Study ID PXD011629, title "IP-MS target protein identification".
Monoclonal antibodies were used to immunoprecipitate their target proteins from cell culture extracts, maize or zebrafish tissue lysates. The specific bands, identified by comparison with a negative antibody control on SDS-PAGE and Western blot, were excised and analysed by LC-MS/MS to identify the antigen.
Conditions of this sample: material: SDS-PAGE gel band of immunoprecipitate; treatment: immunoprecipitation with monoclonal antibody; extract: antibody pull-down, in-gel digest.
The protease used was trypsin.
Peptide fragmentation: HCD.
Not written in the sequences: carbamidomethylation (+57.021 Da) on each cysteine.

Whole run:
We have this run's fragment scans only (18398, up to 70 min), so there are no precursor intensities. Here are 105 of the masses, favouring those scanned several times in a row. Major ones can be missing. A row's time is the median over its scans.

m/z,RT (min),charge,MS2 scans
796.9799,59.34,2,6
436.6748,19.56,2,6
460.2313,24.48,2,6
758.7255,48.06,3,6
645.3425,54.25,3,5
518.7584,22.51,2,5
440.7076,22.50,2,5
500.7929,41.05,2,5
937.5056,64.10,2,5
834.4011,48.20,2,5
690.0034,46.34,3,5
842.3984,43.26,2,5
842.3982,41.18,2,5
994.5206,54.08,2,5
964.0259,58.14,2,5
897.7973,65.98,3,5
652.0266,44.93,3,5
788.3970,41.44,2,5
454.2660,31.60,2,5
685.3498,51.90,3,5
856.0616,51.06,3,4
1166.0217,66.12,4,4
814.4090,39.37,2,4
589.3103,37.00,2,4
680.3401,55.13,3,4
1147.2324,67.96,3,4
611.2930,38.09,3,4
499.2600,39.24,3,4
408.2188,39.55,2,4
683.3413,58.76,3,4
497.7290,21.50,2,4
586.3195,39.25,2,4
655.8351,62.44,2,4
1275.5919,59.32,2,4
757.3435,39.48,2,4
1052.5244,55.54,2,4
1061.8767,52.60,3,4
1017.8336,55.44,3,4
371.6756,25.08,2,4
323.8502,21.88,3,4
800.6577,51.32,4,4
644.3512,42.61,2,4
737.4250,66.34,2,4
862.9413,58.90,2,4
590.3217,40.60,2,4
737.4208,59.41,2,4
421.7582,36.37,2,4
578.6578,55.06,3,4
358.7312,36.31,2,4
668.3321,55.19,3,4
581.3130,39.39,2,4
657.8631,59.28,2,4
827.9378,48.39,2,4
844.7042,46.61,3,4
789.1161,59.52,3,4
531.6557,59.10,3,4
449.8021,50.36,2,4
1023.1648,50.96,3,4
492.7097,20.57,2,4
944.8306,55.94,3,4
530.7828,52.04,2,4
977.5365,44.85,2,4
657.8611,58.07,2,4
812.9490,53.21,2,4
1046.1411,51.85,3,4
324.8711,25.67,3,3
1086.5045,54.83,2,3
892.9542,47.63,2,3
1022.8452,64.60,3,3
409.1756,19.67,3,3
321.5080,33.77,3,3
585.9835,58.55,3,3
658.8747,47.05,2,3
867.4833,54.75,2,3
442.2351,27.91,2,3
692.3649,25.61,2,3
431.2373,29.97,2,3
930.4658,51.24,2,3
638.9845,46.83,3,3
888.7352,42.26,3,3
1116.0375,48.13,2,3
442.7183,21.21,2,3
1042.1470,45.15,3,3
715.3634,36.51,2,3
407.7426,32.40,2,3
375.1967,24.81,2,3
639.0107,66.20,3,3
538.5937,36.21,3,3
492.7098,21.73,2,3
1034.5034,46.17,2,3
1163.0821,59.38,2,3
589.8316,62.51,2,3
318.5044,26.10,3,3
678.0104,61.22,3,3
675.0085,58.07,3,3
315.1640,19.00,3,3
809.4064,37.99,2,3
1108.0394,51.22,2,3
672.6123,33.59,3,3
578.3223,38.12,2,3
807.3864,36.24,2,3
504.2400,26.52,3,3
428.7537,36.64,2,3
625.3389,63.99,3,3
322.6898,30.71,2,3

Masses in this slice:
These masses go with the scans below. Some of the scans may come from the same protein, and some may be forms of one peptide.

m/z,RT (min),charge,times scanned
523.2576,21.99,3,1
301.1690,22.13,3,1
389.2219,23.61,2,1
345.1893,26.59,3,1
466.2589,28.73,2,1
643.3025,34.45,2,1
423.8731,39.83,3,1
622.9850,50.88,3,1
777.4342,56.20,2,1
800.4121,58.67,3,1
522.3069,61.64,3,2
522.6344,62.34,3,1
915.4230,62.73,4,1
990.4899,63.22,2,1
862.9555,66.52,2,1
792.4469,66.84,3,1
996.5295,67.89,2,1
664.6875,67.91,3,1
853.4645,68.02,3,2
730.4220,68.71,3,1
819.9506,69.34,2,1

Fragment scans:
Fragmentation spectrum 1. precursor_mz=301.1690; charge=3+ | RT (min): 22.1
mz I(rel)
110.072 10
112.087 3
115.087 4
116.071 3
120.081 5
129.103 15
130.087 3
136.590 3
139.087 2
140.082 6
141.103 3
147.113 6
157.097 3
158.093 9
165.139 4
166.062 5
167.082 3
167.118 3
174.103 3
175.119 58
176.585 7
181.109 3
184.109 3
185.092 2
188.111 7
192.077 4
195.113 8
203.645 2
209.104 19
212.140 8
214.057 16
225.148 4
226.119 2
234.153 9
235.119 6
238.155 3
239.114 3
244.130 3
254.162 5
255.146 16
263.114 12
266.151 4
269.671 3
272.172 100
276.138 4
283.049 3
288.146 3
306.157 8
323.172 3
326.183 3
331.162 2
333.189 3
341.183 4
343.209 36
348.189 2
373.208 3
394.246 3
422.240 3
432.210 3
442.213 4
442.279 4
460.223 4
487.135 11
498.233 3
Peaks accounted for:
- 175.119: y1 +R
- 272.172: y2 +P
- 136.590: y2^2+
- 343.209: y3 +A
- 442.279: y4 +V
- 276.138: b2 +M[+15.9949]K
- 460.223: b4 +PS
- 158.093: y1-17
- 254.162: y2-18
- 255.146: y2-17
- 326.183: y3-17
- 212.140: b2-64
- 442.213: b4-18
- 157.097: int PS-28
- 167.082: int PS-18
- 185.092: int PS
- 112.087: immonium R-17
First choice: M[+15.9949]KPSVAPR
Confidence in the match: secure, 99%
From: NADH dehydrogenase [ubiquinone] 1 alpha subcomplex assembly factor 4 (NDUFAF4, Q9P032, Homo sapiens)

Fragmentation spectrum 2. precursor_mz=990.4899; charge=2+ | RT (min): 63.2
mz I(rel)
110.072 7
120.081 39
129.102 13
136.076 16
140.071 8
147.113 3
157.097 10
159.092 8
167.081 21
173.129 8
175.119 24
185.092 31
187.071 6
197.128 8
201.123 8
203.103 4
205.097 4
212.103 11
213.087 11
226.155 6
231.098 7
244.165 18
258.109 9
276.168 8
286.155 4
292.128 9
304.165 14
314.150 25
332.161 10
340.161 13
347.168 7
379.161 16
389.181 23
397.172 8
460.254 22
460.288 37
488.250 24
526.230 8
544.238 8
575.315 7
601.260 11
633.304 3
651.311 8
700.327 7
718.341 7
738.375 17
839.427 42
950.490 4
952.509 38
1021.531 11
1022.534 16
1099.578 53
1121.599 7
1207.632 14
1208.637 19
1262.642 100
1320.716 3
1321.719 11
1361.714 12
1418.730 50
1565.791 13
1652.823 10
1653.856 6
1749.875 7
Peaks accounted for:
- 175.119: y1 +R
- 276.168: y2 +T
- 460.288: y4 +AL
- 575.315: y5 +D
- 738.375: y6 +Y
- 839.427: y7 +T
- 952.509: y8 +L
- 1099.578: y9 +F
- 1262.642: y10 +Y
- 1361.714: y11 +V
- 1418.730: y12 +G
- 1565.791: y13 +F
- 1652.823: y14 +S
- 1749.875: y15 +P
- 231.098: b2 +ET
- 718.341: b7
- 213.087: b2-18
- 397.172: b4-18
- 544.238: b5-18
- 601.260: b6-18
- 700.327: b7-18
- 203.103: a2
- 129.102: int GV-28
- 157.097: int GV
- 167.081: int PS-18
- 185.092: int PS
- 187.071: int DA
- 205.097: int FG
- 292.128: int SFG
- 304.165: int FGV
- 314.150: int PSF-18
- 332.161: int PSF
- 389.181: int PSFG
- 488.250: int PSFGV
- 651.311: int PSFGVY
- 120.081: immonium F
- 136.076: immonium Y
First choice: ETPSFGVYFLTYDALTR
Confidence in the match: secure, 99%
From: Mitochondrial basic amino acids transporter (SLC25A29, Q8N8R3, Homo sapiens)

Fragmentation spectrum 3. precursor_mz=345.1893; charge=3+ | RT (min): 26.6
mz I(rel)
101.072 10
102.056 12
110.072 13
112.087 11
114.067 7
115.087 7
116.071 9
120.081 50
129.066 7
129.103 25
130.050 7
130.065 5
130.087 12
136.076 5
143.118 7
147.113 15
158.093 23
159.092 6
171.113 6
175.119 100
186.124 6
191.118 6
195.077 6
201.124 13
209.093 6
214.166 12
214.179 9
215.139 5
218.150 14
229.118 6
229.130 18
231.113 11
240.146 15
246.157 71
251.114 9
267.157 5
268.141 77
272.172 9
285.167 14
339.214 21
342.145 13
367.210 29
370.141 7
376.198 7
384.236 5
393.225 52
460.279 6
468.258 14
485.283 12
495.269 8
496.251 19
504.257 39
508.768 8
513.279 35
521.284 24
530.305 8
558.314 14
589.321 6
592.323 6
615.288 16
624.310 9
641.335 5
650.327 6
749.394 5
Peaks accounted for:
- 175.119: y1 +R
- 246.157: y2 +A
- 393.225: y3 +F
- 521.284: y4 +Q
- 650.327: y5 +E
- 749.394: y6 +V
- 285.167: b2 +QR
- 384.236: b3 +V
- 513.279: b4 +E
- 641.335: b5 +Q
- 158.093: y1-17
- 229.130: y2-17
- 376.198: y3-17
- 504.257: y4-17
- 267.157: b2-18
- 268.141: b2-17
- 367.210: b3-17
- 495.269: b4-18
- 496.251: b4-17
- 624.310: b5-17
- 101.072: a1
- 485.283: a4
- 201.124: int VE-28
- 229.118: int VE
- 102.056: immonium E
- 112.087: immonium R-17
- 120.081: immonium F
First choice: QRVEQFAR
Confidence in the match: secure, 99%
From: Serine hydroxymethyltransferase, mitochondrial (SHMT2, P34897, Homo sapiens)

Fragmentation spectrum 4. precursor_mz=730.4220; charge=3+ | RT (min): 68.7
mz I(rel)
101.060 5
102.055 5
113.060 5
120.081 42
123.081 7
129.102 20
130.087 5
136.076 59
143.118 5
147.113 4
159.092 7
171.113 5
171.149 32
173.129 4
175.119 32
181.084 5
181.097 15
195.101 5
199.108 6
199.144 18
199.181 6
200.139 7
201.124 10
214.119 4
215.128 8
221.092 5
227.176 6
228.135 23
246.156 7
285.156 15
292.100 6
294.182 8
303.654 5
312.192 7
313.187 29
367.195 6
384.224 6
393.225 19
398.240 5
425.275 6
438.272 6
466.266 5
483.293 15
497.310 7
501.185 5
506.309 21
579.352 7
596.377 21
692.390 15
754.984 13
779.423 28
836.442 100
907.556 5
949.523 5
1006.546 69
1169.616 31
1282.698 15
Peaks accounted for:
- 175.119: y1 +R
- 246.156: y2 +A
- 393.225: y3 +F
- 506.309: y4 +L
- 692.390: y5 +W
- 779.423: y6 +S
- 836.442: y7 +G
- 949.523: y8 +L
- 1006.546: y9 +G
- 1169.616: y10 +Y
- 1282.698: y11 +L
- 199.144: b2 +VV
- 313.187: b3 +N
- 483.293: b5 +LG
- 596.377: b6 +I
- 907.556: b9 +PTL
- 466.266: b5-17
- 579.352: b6-17
- 171.149: a2
- 143.118: int LG-28
- 171.113: int LG
- 181.097: int PT-18
- 199.108: int PT
- 199.181: int LL-28
- 200.139: int NL-28
- 214.119: int VN
- 221.092: int YG
- 227.176: int LL
- 228.135: int NL
- 285.156: int NLG
- 294.182: int IPT-18
- 312.192: int IPT
- 384.224: int VNLG
- 398.240: int NLGI
- 425.275: int IPTL
- 120.081: immonium F
- 136.076: immonium Y
- 159.092: immonium W
First choice: VVNLGIPTLLYGLGSWLFAR
Confidence in the match: secure, 99%
From: Uncharacterized protein C15orf61 (C15orf61, A6NNL5, Homo sapiens)

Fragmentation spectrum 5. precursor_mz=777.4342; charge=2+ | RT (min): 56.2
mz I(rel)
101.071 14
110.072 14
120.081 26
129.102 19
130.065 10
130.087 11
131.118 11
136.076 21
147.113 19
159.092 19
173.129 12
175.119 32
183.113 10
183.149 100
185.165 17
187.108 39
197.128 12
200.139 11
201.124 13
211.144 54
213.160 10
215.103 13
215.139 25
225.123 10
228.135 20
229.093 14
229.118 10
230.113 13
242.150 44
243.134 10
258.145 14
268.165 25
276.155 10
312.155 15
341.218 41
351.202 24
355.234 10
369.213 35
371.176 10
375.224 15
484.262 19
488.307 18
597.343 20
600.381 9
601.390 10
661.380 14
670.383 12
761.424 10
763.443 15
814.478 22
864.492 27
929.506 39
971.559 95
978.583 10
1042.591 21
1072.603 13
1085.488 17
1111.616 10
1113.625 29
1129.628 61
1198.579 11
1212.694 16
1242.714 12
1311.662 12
Peaks accounted for:
- 147.113: y1 +K
- 276.155: y2 +E
- 375.224: y3 +V
- 488.307: y4 +I
- 601.390: y5 +I
- 761.424: y6 +C
- 971.559: y8 +PL
- 1072.603: y9 +T
- 1129.628: y10 +G
- 1242.714: y11 +L
- 670.383: y12^2+ +P
- 215.103: b2 +DV
- 312.155: b3 +P
- 129.102: y1-18
- 130.087: y1-17
- 258.145: y2-18
- 1111.616: y10-18
- 661.380: y12-18^2+
- 187.108: a2
- 268.165: int PLG
- 369.213: int PLGT
- 371.176: int PLC
- 484.262: int PLCI
- 597.343: int PLCII
First choice: DVPLGTPLCIIVEK
Confidence in the match: secure, 99%
From: Dihydrolipoyllysine-residue acetyltransferase component of pyruvate dehydrogenase complex, mitochondrial (DLAT, P10515, Homo sapiens)

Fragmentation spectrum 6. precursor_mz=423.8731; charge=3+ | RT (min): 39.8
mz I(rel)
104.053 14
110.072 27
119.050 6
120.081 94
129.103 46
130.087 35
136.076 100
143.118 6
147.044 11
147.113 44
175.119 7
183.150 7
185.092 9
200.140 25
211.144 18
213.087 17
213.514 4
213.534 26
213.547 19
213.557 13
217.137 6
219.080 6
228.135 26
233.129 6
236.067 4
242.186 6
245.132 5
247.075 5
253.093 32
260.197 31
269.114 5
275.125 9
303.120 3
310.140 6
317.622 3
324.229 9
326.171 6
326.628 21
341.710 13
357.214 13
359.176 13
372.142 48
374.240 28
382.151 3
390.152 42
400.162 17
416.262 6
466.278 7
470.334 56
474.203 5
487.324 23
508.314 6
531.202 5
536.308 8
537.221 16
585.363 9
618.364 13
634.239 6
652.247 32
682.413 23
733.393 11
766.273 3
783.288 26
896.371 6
Peaks accounted for:
- 147.113: y1 +K
- 260.197: y2 +I
- 374.240: y3 +N
- 487.324: y4 +I
- 618.364: y5 +M
- 733.393: y6 +D
- 253.093: b2 +DH
- 390.152: b3 +H
- 537.221: b4 +F
- 269.114: b4^2+
- 652.247: b5 +D
- 326.628: b5^2+
- 783.288: b6 +M
- 896.371: b7 +I
- 129.103: y1-18
- 130.087: y1-17
- 242.186: y2-18
- 357.214: y3-17
- 372.142: b3-18
- 634.239: b5-18
- 317.622: b5-18^2+
- 200.140: int IN-28
- 217.137: int MI-28
- 219.080: int DM-28
- 228.135: int IN
- 245.132: int MI
- 247.075: int DM
- 275.125: int HH
- 359.176: int MIN
- 400.162: int HFD
- 474.203: int DMIN
- 531.202: int HFDM
- 104.053: immonium M
- 110.072: immonium H
- 120.081: immonium F
First choice: DHHFDMINIK
Confidence in the match: secure, 99%
From: NADH dehydrogenase [ubiquinone] 1 alpha subcomplex assembly factor 4 (NDUFAF4, Q9P032, Homo sapiens)

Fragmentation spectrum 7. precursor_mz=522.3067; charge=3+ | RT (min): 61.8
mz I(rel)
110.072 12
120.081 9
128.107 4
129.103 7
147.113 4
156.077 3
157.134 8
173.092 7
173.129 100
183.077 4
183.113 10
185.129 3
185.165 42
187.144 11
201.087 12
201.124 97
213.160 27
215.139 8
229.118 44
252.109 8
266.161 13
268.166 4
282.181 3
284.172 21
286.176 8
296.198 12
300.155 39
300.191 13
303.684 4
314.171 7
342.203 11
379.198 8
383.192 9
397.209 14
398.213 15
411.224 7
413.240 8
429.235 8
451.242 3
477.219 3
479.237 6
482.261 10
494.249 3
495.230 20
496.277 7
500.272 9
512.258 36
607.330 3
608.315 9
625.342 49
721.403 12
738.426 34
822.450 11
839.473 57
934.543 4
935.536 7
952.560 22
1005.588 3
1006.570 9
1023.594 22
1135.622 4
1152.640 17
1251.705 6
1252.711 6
Peaks accounted for:
- 147.113: y1 +K
- 284.172: y2 +H
- 398.213: y3 +N
- 512.258: y4 +N
- 625.342: y5 +L
- 738.426: y6 +L
- 839.473: y7 +T
- 952.560: y8 +L
- 1023.594: y9 +A
- 1152.640: y10 +E
- 1251.705: y11 +V
- 201.124: b2 +IS
- 129.103: y1-18
- 266.161: y2-18
- 494.249: y4-18
- 495.230: y4-17
- 608.315: y5-17
- 721.403: y6-17
- 822.450: y7-17
- 934.543: y8-18
- 935.536: y8-17
- 1005.588: y9-18
- 1006.570: y9-17
- 183.113: b2-18
- 296.198: b3-18
- 173.129: a2
- 157.134: int AL-28
- 173.092: int EA-28
- 183.077: int EA-18
- 185.129: int AL
- 185.165: int IV-28
- 187.144: int LT-28
- 201.087: int EA
- 213.160: int IV
- 215.139: int LT
- 229.118: int VE
- 252.109: int NH
- 268.166: int ALT-18
- 282.181: int SIV-18
- 286.176: int ALT
- 300.155: int VEA
- 300.191: int SIV
- 314.171: int EAL
- 342.203: int IVE
- 413.240: int IVEA
- 429.235: int SIVE
- 479.237: int LNNH
- 110.072: immonium H
- 1252.711: y11 isotope
First choice: ISIVEALTLLNNHK
Confidence in the match: secure, 99%
From: NADH dehydrogenase [ubiquinone] 1 alpha subcomplex assembly factor 4 (NDUFAF4, Q9P032, Homo sapiens)

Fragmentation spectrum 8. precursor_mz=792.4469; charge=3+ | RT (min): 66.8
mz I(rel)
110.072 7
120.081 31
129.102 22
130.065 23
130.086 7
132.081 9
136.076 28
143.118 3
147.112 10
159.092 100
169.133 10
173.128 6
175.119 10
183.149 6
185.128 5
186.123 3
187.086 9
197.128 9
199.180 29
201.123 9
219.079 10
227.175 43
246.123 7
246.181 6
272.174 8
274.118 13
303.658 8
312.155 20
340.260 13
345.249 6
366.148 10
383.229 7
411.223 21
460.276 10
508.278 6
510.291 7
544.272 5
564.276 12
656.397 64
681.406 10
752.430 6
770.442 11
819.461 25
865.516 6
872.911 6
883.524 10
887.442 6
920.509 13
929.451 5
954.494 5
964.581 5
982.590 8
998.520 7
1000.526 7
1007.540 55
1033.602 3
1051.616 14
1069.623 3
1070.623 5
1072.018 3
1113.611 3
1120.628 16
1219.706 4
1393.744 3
Peaks accounted for:
- 147.112: y1 +K
- 246.181: y2 +V
- 345.249: y3 +V
- 173.128: y3^2+
- 460.276: y4 +D
- 656.397: y6 +PV
- 819.461: y7 +Y
- 920.509: y8 +T
- 1007.540: y9 +S
- 1120.628: y10 +L
- 1393.744: y12 +SW
- 227.175: b2 +LL
- 340.260: b3 +L
- 770.442: b9
- 883.524: b10 +I
- 982.590: b11 +V
- 1069.623: b12 +S
- 129.102: y1-18
- 130.086: y1-17
- 752.430: b9-18
- 865.516: b10-18
- 964.581: b11-18
- 1051.616: b12-18
- 199.180: a2
- 169.133: int PV-28
- 185.128: int LA
- 197.128: int PV
- 201.123: int LS
- 246.123: int SW-28
- 274.118: int SW
- 312.155: int PVD
- 411.223: int PVDV
- 510.291: int PVDVV
- 136.076: immonium Y
- 159.092: immonium W
First choice: LLLAGGTSGIVSWLSTYPVDVVK
Confidence in the match: secure, 99%
From: Mitochondrial basic amino acids transporter (SLC25A29, Q8N8R3, Homo sapiens)

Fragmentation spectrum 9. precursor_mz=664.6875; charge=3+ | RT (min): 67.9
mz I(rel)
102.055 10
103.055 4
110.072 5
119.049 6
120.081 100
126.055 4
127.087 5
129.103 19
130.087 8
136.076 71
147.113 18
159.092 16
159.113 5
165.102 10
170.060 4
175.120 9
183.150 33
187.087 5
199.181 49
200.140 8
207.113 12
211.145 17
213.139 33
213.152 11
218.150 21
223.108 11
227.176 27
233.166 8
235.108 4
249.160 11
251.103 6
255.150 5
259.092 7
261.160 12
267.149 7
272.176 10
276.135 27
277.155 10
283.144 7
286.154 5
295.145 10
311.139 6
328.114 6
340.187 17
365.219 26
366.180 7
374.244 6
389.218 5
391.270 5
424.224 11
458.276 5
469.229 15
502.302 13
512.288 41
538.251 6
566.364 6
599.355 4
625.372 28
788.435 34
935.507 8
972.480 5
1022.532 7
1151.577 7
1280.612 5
Peaks accounted for:
- 147.113: y1 +K
- 218.150: y2 +A
- 365.219: y3 +F
- 512.288: y4 +F
- 625.372: y5 +I
- 788.435: y6 +Y
- 935.507: y7 +F
- 1022.532: y8 +S
- 1151.577: y9 +E
- 1280.612: y10 +E
- 227.176: b2 +LI
- 374.244: b3 +F
- 502.302: b4 +Q
- 599.355: b5 +P
- 129.103: y1-18
- 130.087: y1-17
- 200.140: y2-18
- 199.181: a2
- 183.150: int PI-28
- 207.113: int SF-28
- 211.145: int PI
- 233.166: int IF-28
- 235.108: int SF
- 249.160: int YI-28
- 259.092: int EE
- 261.160: int IF
- 267.149: int FF-28
- 276.135: int FQ
- 277.155: int YI
- 283.144: int FY-28
- 295.145: int FF
- 311.139: int FY
- 340.187: int PIE
- 366.180: int FFA
- 389.218: int IFQ
- 424.224: int FYI
- 469.229: int PIEE
- 102.055: immonium E
- 120.081: immonium F
- 136.076: immonium Y
First choice: LIFQPIEESFYIFFAK
Confidence in the match: secure, 99%
From: Man(5)GlcNAc(2)-PP-dolichol translocation protein RFT1 (RFT1, Q96AA3, Homo sapiens)

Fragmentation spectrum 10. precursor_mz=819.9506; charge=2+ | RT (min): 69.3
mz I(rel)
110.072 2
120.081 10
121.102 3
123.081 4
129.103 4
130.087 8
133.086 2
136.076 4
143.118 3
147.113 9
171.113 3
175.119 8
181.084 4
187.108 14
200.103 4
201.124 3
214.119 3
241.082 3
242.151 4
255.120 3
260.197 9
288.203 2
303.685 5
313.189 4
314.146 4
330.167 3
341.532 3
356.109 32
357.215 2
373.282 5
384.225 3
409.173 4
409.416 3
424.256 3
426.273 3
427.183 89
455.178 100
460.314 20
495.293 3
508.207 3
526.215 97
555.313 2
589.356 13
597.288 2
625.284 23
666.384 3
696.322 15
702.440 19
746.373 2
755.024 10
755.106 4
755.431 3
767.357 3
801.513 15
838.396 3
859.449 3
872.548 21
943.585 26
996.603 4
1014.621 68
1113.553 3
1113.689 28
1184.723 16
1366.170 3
Peaks accounted for:
- 147.113: y1 +K
- 260.197: y2 +L
- 373.282: y3 +L
- 460.314: y4 +S
- 589.356: y5 +E
- 702.440: y6 +L
- 801.513: y7 +V
- 872.548: y8 +A
- 943.585: y9 +A
- 1014.621: y10 +A
- 1113.689: y11 +V
- 1184.723: y12 +A
- 241.082: b2 +[-17.0265]-QE
- 356.109: b3 +D
- 455.178: b4 +V
- 526.215: b5 +A
- 625.284: b6 +V
- 696.322: b7 +A
- 767.357: b8 +A
- 838.396: b9 +A
- 129.103: y1-18
- 130.087: y1-17
- 996.603: y10-18
- 755.431: y15-18^2+
- 508.207: b5-18
- 427.183: a4
- 597.288: a6
- 143.118: int VA-28
- 171.113: int VA
- 201.124: int SL
- 214.119: int AAA
- 242.151: int AVA
- 313.189: int AVAA
- 330.167: int LES
First choice: [-17.0265]-QEDVAVAAAVLESLLK
Confidence in the match: secure, 99%
From: Man(5)GlcNAc(2)-PP-dolichol translocation protein RFT1 (RFT1, Q96AA3, Homo sapiens)

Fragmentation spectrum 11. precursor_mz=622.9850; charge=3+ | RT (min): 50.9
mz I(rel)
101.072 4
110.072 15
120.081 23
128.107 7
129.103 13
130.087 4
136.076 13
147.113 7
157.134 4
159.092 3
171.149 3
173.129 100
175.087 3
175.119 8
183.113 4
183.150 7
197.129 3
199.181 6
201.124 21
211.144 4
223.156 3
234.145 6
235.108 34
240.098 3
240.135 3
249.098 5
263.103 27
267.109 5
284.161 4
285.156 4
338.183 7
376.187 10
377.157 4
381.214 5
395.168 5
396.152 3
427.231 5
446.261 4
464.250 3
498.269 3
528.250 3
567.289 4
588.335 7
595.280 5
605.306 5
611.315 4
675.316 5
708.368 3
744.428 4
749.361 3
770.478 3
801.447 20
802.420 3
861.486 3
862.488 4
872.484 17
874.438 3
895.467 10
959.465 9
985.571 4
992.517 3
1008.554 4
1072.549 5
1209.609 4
Peaks accounted for:
- 147.113: y1 +K
- 234.145: y2 +S
- 381.214: y3 +F
- 528.250: y4 +M[+15.9949]
- 675.316: y5 +F
- 959.465: y8 +GNI
- 1072.549: y9 +I
- 1209.609: y10 +H
- 605.306: y10^2+
- 201.124: b2 +SI
- 129.103: y1-18
- 130.087: y1-17
- 464.250: y4-64
- 611.315: y5-64
- 895.467: y8-64
- 1008.554: y9-64
- 183.113: b2-18
- 284.161: b3-18
- 173.129: a2
- 235.108: int FS
- 285.156: int IGN
- 377.157: int EQH-18
- 395.168: int EQH
- 101.072: immonium Q
- 110.072: immonium H
- 120.081: immonium F
First choice: SITVEQHIGNIFM[+15.9949]FSK
Confidence in the match: secure, 99%
From: Thioredoxin-related transmembrane protein 2 (TMX2, Q9Y320, Homo sapiens)

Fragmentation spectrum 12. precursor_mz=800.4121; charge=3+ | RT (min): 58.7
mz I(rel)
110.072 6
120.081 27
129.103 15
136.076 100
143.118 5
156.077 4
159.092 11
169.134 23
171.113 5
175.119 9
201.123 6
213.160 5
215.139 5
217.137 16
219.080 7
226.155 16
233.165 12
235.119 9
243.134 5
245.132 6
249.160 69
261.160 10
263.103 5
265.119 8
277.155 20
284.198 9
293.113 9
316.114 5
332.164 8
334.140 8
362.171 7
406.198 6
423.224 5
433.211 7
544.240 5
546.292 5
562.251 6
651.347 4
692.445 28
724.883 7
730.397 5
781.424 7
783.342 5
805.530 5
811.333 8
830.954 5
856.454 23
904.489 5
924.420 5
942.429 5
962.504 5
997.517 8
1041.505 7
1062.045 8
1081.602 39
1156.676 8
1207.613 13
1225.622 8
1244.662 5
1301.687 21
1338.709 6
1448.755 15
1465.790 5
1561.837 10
Peaks accounted for:
- 856.454: y7
- 1081.602: y9 +PK
- 1244.662: y10 +Y
- 1301.687: y11 +G
- 651.347: y11^2+
- 1448.755: y12 +F
- 724.883: y12^2+
- 1561.837: y13 +L
- 781.424: y13^2+
- 830.954: y14^2+ +V
- 904.489: y15^2+ +F
- 997.517: y17^2+ +AD
- 1062.045: y18^2+ +E
- 277.155: b2 +LY
- 406.198: b3 +E
- 249.160: a2
- 213.160: int VL
- 226.155: int PK
- 233.165: int LF-28
- 261.160: int LF
- 263.103: int DF
- 265.119: int YE-28
- 293.113: int YE
- 316.114: int EAD
- 334.140: int ADF
- 362.171: int DFV
- 433.211: int ADFV
- 120.081: immonium F
- 136.076: immonium Y
First choice: LYEADFVLFGYPKPENLLRD
Confidence in the match: secure, 99%
From: Carbohydrate sulfotransferase 12 (CHST12, Q9NRB3, Homo sapiens)
Another precursor seems to contribute: AM[+15.9949]LLTSYLPPPLLR, 2+, precursor 800.96. Ions: y1 175.119, b2 219.080, b3 332.164, b5 546.292, y6 692.445, y7 805.530, y10 1156.676

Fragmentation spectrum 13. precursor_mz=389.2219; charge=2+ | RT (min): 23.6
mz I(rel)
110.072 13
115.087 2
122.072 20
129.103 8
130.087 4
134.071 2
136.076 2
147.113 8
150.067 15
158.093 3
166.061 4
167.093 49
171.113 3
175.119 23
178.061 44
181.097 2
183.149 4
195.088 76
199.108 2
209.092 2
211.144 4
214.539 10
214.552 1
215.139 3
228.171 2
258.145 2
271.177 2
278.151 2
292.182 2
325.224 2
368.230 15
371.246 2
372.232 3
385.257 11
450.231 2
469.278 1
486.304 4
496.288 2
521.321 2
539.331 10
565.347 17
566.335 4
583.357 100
Peaks accounted for:
- 175.119: y1 +R
- 385.257: y3 +IP
- 486.304: y4 +T
- 583.357: y5 +P
- 292.182: y5^2+
- 195.088: b2 +HG
- 158.093: y1-17
- 368.230: y3-17
- 469.278: y4-17
- 565.347: y5-18
- 566.335: y5-17
- 167.093: a2
- 171.113: int PT-28
- 181.097: int PT-18
- 183.149: int IP-28
- 199.108: int PT
- 211.144: int IP
- 215.139: int TI
- 110.072: immonium H
First choice: HGPTIPR
Confidence in the match: probable, 90%
From: Protein salvador homolog 1 (SAV1, Q9H4B6, Homo sapiens)

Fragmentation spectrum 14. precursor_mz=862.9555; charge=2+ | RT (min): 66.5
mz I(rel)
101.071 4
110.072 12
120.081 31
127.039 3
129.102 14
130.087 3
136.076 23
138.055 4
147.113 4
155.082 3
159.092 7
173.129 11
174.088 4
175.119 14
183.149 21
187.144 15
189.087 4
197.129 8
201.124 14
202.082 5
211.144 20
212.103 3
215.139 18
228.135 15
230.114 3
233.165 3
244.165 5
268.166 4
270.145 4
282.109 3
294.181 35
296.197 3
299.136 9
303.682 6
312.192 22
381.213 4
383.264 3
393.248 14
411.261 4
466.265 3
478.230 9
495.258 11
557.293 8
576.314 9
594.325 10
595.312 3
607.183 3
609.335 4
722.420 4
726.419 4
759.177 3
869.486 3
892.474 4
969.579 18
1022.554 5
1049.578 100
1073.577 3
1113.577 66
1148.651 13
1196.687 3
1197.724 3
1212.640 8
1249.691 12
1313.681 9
Peaks accounted for:
- 175.119: y1 +R
- 609.335: y5
- 722.420: y6 +L
- 869.486: y7 +F
- 1113.577: y9 +PM[+15.9949]
- 557.293: y9^2+
- 1212.640: y10 +V
- 1313.681: y11 +T
- 202.082: b2 +NS
- 299.136: b3 +P
- 1049.578: y9-64
- 1148.651: y10-64
- 1249.691: y11-64
- 282.109: b3-17
- 495.258: b5-18
- 594.325: b6-18
- 595.312: b6-17
- 174.088: a2
- 294.181: int PLT-18
- 312.192: int PLT
- 411.261: int PLTV
- 120.081: immonium F
First choice: NSPLTVPM[+15.9949]FLSLFSR
Confidence in the match: secure, 99%
From: Myb-binding protein 1A (MYBBP1A, Q9BQG0, Homo sapiens)

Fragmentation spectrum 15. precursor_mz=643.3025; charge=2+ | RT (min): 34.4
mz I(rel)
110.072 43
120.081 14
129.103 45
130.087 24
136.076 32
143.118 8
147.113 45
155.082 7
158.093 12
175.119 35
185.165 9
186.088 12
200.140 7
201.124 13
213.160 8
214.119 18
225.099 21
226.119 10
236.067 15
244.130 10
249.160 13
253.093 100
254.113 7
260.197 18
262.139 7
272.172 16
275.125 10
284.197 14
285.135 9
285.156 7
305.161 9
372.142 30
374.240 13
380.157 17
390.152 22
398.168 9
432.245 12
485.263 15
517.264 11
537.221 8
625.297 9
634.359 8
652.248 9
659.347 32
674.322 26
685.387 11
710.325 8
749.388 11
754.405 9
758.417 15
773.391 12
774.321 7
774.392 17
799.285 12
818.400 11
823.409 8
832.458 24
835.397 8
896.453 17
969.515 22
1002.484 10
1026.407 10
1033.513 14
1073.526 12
Relative to scan 6, this peptide measures about 15.99 Da heavier. Recurring here: scan 6's b2, b3, b4, b5, y1, y2 and y3. Moved by the same mass: that scan's b6 to 799.285, y5 to 634.359, y6 to 749.388.
Peaks accounted for:
- 147.113: y1 +K
- 260.197: y2 +I
- 374.240: y3 +N
- 634.359: y5 +M[+15.9949]I
- 749.388: y6 +D
- 896.453: y7 +F
- 1033.513: y8 +H
- 517.264: y8^2+
- 253.093: b2 +DH
- 390.152: b3 +H
- 537.221: b4 +F
- 652.248: b5 +D
- 799.285: b6 +M[+15.9949]
- 1026.407: b8 +IN
- 129.103: y1-18
- 130.087: y1-17
- 685.387: y6-64
- 832.458: y7-64
- 969.515: y8-64
- 485.263: y8-64^2+
- 372.142: b3-18
- 225.099: a2
- 275.125: int HH
- 285.135: int HF
- 110.072: immonium H
- 120.081: immonium F
First choice: DHHFDM[+15.9949]INIK
Confidence in the match: secure, 99%
From: NADH dehydrogenase [ubiquinone] 1 alpha subcomplex assembly factor 4 (NDUFAF4, Q9P032, Homo sapiens)

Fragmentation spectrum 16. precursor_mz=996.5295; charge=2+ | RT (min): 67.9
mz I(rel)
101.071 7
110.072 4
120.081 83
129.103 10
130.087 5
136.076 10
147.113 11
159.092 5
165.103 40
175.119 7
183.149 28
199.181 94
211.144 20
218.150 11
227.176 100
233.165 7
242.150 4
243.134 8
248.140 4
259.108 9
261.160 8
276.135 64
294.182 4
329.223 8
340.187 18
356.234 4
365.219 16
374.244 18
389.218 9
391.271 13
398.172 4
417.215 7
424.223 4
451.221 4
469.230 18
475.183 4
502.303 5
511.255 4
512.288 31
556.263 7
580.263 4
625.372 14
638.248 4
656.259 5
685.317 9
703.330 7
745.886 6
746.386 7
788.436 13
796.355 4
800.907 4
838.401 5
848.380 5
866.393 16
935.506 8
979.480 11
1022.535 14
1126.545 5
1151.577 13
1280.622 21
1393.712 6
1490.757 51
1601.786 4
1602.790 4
The same neutral mass as scan 9, at another charge and at about the same time. Shared peaks include scan 9's y3, y4, y5, y6, y7, y8, y9 and y10.
Peaks accounted for:
- 147.113: y1 +K
- 218.150: y2 +A
- 365.219: y3 +F
- 512.288: y4 +F
- 625.372: y5 +I
- 788.436: y6 +Y
- 935.506: y7 +F
- 1022.535: y8 +S
- 1151.577: y9 +E
- 1280.622: y10 +E
- 1393.712: y11 +I
- 1490.757: y12 +P
- 745.886: y12^2+
- 227.176: b2 +LI
- 374.244: b3 +F
- 502.303: b4 +Q
- 129.103: y1-18
- 130.087: y1-17
- 1601.786: y13-17
- 800.907: y13-18^2+
- 356.234: b3-18
- 199.181: a2
- 183.149: int PI-28
- 211.144: int PI
- 233.165: int IF-28
- 243.134: int IE
- 248.140: int FQ-28
- 261.160: int IF
- 276.135: int FQ
- 340.187: int PIE
- 389.218: int IFQ
- 398.172: int SFY
- 424.223: int FYI
- 469.230: int PIEE
- 511.255: int SFYI
- 556.263: int PIEES
- 703.330: int PIEESF
- 101.071: immonium Q
- 120.081: immonium F
- 136.076: immonium Y
- 746.386: y12^2+ isotope
- 1602.790: y13-17 isotope
First choice: LIFQPIEESFYIFFAK
Confidence in the match: secure, 99%
From: Man(5)GlcNAc(2)-PP-dolichol translocation protein RFT1 (RFT1, Q96AA3, Homo sapiens)

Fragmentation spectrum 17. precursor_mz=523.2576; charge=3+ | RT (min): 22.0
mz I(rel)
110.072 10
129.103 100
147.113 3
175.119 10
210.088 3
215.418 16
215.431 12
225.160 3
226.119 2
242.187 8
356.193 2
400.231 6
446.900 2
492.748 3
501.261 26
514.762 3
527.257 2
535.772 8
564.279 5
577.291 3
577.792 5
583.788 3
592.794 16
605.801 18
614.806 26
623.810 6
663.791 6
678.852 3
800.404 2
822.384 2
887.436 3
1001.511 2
Peaks accounted for: nothing assigned
First choice: no peptide assigned

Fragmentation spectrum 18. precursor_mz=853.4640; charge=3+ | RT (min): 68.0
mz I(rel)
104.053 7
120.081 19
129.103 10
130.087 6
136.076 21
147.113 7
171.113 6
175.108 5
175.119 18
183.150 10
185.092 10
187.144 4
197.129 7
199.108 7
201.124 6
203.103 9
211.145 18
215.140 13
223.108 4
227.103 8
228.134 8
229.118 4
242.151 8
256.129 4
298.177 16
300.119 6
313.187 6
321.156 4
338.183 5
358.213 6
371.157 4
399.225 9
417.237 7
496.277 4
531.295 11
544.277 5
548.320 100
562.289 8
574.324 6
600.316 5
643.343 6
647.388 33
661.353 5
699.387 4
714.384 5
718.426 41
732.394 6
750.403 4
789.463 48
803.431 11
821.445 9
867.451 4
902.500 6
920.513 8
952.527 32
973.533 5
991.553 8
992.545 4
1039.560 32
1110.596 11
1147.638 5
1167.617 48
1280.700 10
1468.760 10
Peaks accounted for:
- 175.119: y1 +R
- 338.183: y2 +Y
- 548.320: y4 +PL
- 647.388: y5 +V
- 718.426: y6 +A
- 789.463: y7 +A
- 952.527: y8 +Y
- 1039.560: y9 +S
- 1110.596: y10 +A
- 1167.617: y11 +G
- 1280.700: y12 +L
- 1468.760: y14 +GM
- 203.103: b2 +TT
- 417.237: b4 +LT
- 750.403: b7 +YVA
- 821.445: b8 +A
- 920.513: b9 +V
- 991.553: b10 +A
- 1147.638: b12 +VG
- 321.156: y2-17
- 531.295: y4-17
- 185.092: b2-18
- 298.177: b3-18
- 399.225: b4-18
- 562.289: b5-18
- 661.353: b6-18
- 732.394: b7-18
- 803.431: b8-18
- 902.500: b9-18
- 973.533: b10-18
- 175.108: a2
- 171.113: int VA
- 183.150: int PL-28
- 187.144: int TL-28
- 197.129: int VP
- 211.145: int PL
- 215.140: int TL
- 228.134: int AVG
- 242.151: int VAA
- 313.187: int AAVA
- 104.053: immonium M
- 136.076: immonium Y
First choice: TTLTYVAAVAVGMLGASYAAVPLYR
Confidence in the match: secure, 99%
From: Cytochrome c oxidase assembly protein COX11, mitochondrial (COX11, Q9Y6N1, Homo sapiens)

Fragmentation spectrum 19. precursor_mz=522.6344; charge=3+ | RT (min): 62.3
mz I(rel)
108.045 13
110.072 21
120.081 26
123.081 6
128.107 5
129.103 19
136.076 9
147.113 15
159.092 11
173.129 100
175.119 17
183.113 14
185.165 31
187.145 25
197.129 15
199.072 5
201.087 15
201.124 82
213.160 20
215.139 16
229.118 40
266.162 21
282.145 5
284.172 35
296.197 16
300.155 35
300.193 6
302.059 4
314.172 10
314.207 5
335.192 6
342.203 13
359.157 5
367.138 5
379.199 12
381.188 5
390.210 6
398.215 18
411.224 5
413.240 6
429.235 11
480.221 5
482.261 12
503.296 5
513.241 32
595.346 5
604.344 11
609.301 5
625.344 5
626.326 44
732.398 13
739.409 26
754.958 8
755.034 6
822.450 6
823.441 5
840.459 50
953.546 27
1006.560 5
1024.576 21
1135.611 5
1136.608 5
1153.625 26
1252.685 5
Against scan 7, the neutral mass is about 0.98 Da heavier. Shared peaks include that scan's b2, y1, y2 and y3. Shifted by that mass: scan 7's y4 to 513.241, y5 to 626.326, y6 to 739.409, y7 to 840.459, y8 to 953.546.
Peaks accounted for:
- 147.113: y1 +K
- 284.172: y2 +H
- 398.215: y3 +N
- 513.241: y4 +N[+0.9840]
- 626.326: y5 +L
- 739.409: y6 +L
- 840.459: y7 +T
- 953.546: y8 +L
- 1024.576: y9 +A
- 1153.625: y10 +E
- 1252.685: y11 +V
- 201.124: b2 +IS
- 314.207: b3 +I
- 129.103: y1-18
- 266.162: y2-18
- 381.188: y3-17
- 609.301: y5-17
- 822.450: y7-18
- 1006.560: y9-18
- 1135.611: y10-18
- 183.113: b2-18
- 296.197: b3-18
- 595.346: b6-18
- 173.129: a2
- 185.165: int IV-28
- 187.145: int LT-28
- 197.129: int LT-18
- 201.087: int EA
- 213.160: int IV
- 215.139: int LT
- 229.118: int VE
- 282.145: int VEA-18
- 300.155: int VEA
- 300.193: int SIV
- 314.172: int EAL
- 342.203: int IVE
- 367.138: int N[+0.9840]NH
- 413.240: int IVEA
- 429.235: int SIVE
- 480.221: int LN[+0.9840]NH
- 110.072: immonium H
- 1136.608: y10-18 isotope
First choice: ISIVEALTLLN[+0.9840]NHK
Confidence in the match: probable, 90%
Also possible: ISIVEALTLLNN[+0.9840]HK (outside chance, 5%)
Same sequence; the site is what is uncertain.
From: NADH dehydrogenase [ubiquinone] 1 alpha subcomplex assembly factor 4 (NDUFAF4, Q9P032, Homo sapiens)

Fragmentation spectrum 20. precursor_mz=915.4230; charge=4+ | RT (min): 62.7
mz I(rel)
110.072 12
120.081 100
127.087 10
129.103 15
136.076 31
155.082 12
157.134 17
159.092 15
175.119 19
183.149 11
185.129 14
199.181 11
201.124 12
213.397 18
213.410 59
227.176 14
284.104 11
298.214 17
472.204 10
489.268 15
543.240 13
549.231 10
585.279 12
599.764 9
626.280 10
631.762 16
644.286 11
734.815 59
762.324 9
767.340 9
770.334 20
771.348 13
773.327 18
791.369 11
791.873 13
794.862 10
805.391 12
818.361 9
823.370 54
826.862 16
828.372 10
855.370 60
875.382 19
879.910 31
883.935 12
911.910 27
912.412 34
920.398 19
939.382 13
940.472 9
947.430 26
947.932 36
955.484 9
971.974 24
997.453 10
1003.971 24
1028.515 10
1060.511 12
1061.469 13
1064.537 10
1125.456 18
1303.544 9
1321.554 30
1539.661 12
Peaks accounted for:
- 175.119: y1 +R
- 939.382: y7
- 1125.456: y8 +W
- 631.762: y9^2+ +H
- 826.862: y13^2+
- 855.370: y14^2+ +G
- 911.910: y15^2+ +L
- 947.430: y16^2+ +A
- 1003.971: y17^2+ +L
- 1060.511: y18^2+ +I
- 155.082: b2 +GP
- 472.204: b5 +STE
- 543.240: b6 +A
- 644.286: b7 +T
- 773.327: b8 +E
- 920.398: b9 +F
- 1321.554: b13
- 1539.661: b15 +FA
- 818.361: y6-64
- 875.382: y7-64
- 599.764: y9-64^2+
- 794.862: y13-64^2+
- 823.370: y14-64^2+
- 879.910: y15-64^2+
- 971.974: y17-64^2+
- 1028.515: y18-64^2+
- 626.280: b7-18
- 1303.544: b13-18
- 127.087: a2
- 157.134: int AI-28
- 185.129: int AI
- 199.181: int IL-28
- 227.176: int IL
- 298.214: int AIL
- 110.072: immonium H
- 120.081: immonium F
- 136.076: immonium Y
- 159.092: immonium W
- 912.412: y15^2+ isotope
- 947.932: y16^2+ isotope
First choice: GPSTEATEFTEGNFAILALGGGYLHWGHFEM[+15.9949]M[+15.9949]R
Confidence in the match: probable, 95%
Also possible: PGSTEATEFTEGNFAILALGGGYLHWGHFEM[+15.9949]M[+15.9949]R (outside chance, 5%)
The order of two neighbouring residues is in doubt.
From: Large ribosomal subunit protein uL16m (MRPL16, Q9NX20, Homo sapiens)

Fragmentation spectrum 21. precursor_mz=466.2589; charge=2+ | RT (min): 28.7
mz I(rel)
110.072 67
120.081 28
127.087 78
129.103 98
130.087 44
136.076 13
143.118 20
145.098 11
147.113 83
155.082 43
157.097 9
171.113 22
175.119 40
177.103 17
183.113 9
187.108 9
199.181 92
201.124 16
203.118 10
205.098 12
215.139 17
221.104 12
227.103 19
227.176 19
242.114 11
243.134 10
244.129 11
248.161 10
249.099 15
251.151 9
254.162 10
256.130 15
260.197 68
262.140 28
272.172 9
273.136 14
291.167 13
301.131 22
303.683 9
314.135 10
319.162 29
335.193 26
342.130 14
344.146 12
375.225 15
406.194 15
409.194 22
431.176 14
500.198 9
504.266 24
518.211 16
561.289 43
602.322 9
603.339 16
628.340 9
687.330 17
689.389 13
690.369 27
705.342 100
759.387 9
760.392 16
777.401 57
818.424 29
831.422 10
Peaks accounted for:
- 147.113: y1 +K
- 248.161: y2 +T
- 335.193: y3 +S
- 561.289: y5 +PE
- 705.342: y7 +GS
- 818.424: y8 +L
- 227.176: b2 +LL
- 129.103: y1-18
- 130.087: y1-17
- 687.330: y7-18
- 199.181: a2
- 314.135: int SPE
First choice: LLGSPESTK
Confidence in the match: probable, 95%
From: Man(5)GlcNAc(2)-PP-dolichol translocation protein RFT1 (RFT1, Q96AA3, Homo sapiens)
Another precursor seems to contribute: GPSSVEDIK, 2+, precursor 466.24. Ions: b2 155.082, b3 242.114, y2 260.197, y3 375.225, y4 504.266, y5 603.339, y6 690.369, y7 777.401

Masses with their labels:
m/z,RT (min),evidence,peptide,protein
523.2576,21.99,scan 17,not assigned,-
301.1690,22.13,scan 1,M[+15.9949]KPSVAPR,NDUFAF4
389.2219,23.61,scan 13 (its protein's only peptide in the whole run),HGPTIPR,SAV1 (rests on one peptide)
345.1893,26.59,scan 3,QRVEQFAR,SHMT2
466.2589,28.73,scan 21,LLGSPESTK,RFT1
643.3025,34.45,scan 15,DHHFDM[+15.9949]INIK,NDUFAF4
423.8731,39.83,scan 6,DHHFDMINIK,NDUFAF4
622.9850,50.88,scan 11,SITVEQHIGNIFM[+15.9949]FSK,TMX2
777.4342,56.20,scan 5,DVPLGTPLCIIVEK,DLAT
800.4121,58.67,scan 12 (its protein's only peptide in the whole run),LYEADFVLFGYPKPENLLRD,CHST12 (rests on one peptide)
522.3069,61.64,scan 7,ISIVEALTLLNNHK,NDUFAF4
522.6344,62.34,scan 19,ISIVEALTLLN[+0.9840]NHK (site uncertain),NDUFAF4
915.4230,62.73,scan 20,GPSTEATEFTEGNFAILALGGGYLHWGHFEM[+15.9949]M[+15.9949]R,MRPL16
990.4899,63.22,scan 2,ETPSFGVYFLTYDALTR,SLC25A29
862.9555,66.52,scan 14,NSPLTVPM[+15.9949]FLSLFSR,MYBBP1A
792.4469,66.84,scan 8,LLLAGGTSGIVSWLSTYPVDVVK,SLC25A29
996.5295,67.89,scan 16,LIFQPIEESFYIFFAK,RFT1
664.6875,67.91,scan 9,LIFQPIEESFYIFFAK,RFT1
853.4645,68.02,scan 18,TTLTYVAAVAVGMLGASYAAVPLYR,COX11
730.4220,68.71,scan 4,VVNLGIPTLLYGLGSWLFAR,C15orf61
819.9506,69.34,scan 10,[-17.0265]-QEDVAVAAAVLESLLK,RFT1

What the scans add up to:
- Scans 1, 6, 7, 15 and 19: 3 peptides of NADH dehydrogenase [ubiquinone] 1 alpha subcomplex assembly factor 4 (NDUFAF4, Q9P032, Homo sapiens). These scans cover residues 25-32, 98-107 and 114-127 of its 175 residues.
- Scans 2 and 8: 2 peptides of Mitochondrial basic amino acids transporter (SLC25A29, Q8N8R3, Homo sapiens). These scans cover residues 161-177 and 192-214 of its 303 residues.
- Scans 9, 10, 16 and 21: 3 peptides of Man(5)GlcNAc(2)-PP-dolichol translocation protein RFT1 (RFT1, Q96AA3, Homo sapiens). These scans cover residues 204-212, 291-306 and 319-334 of its 541 residues.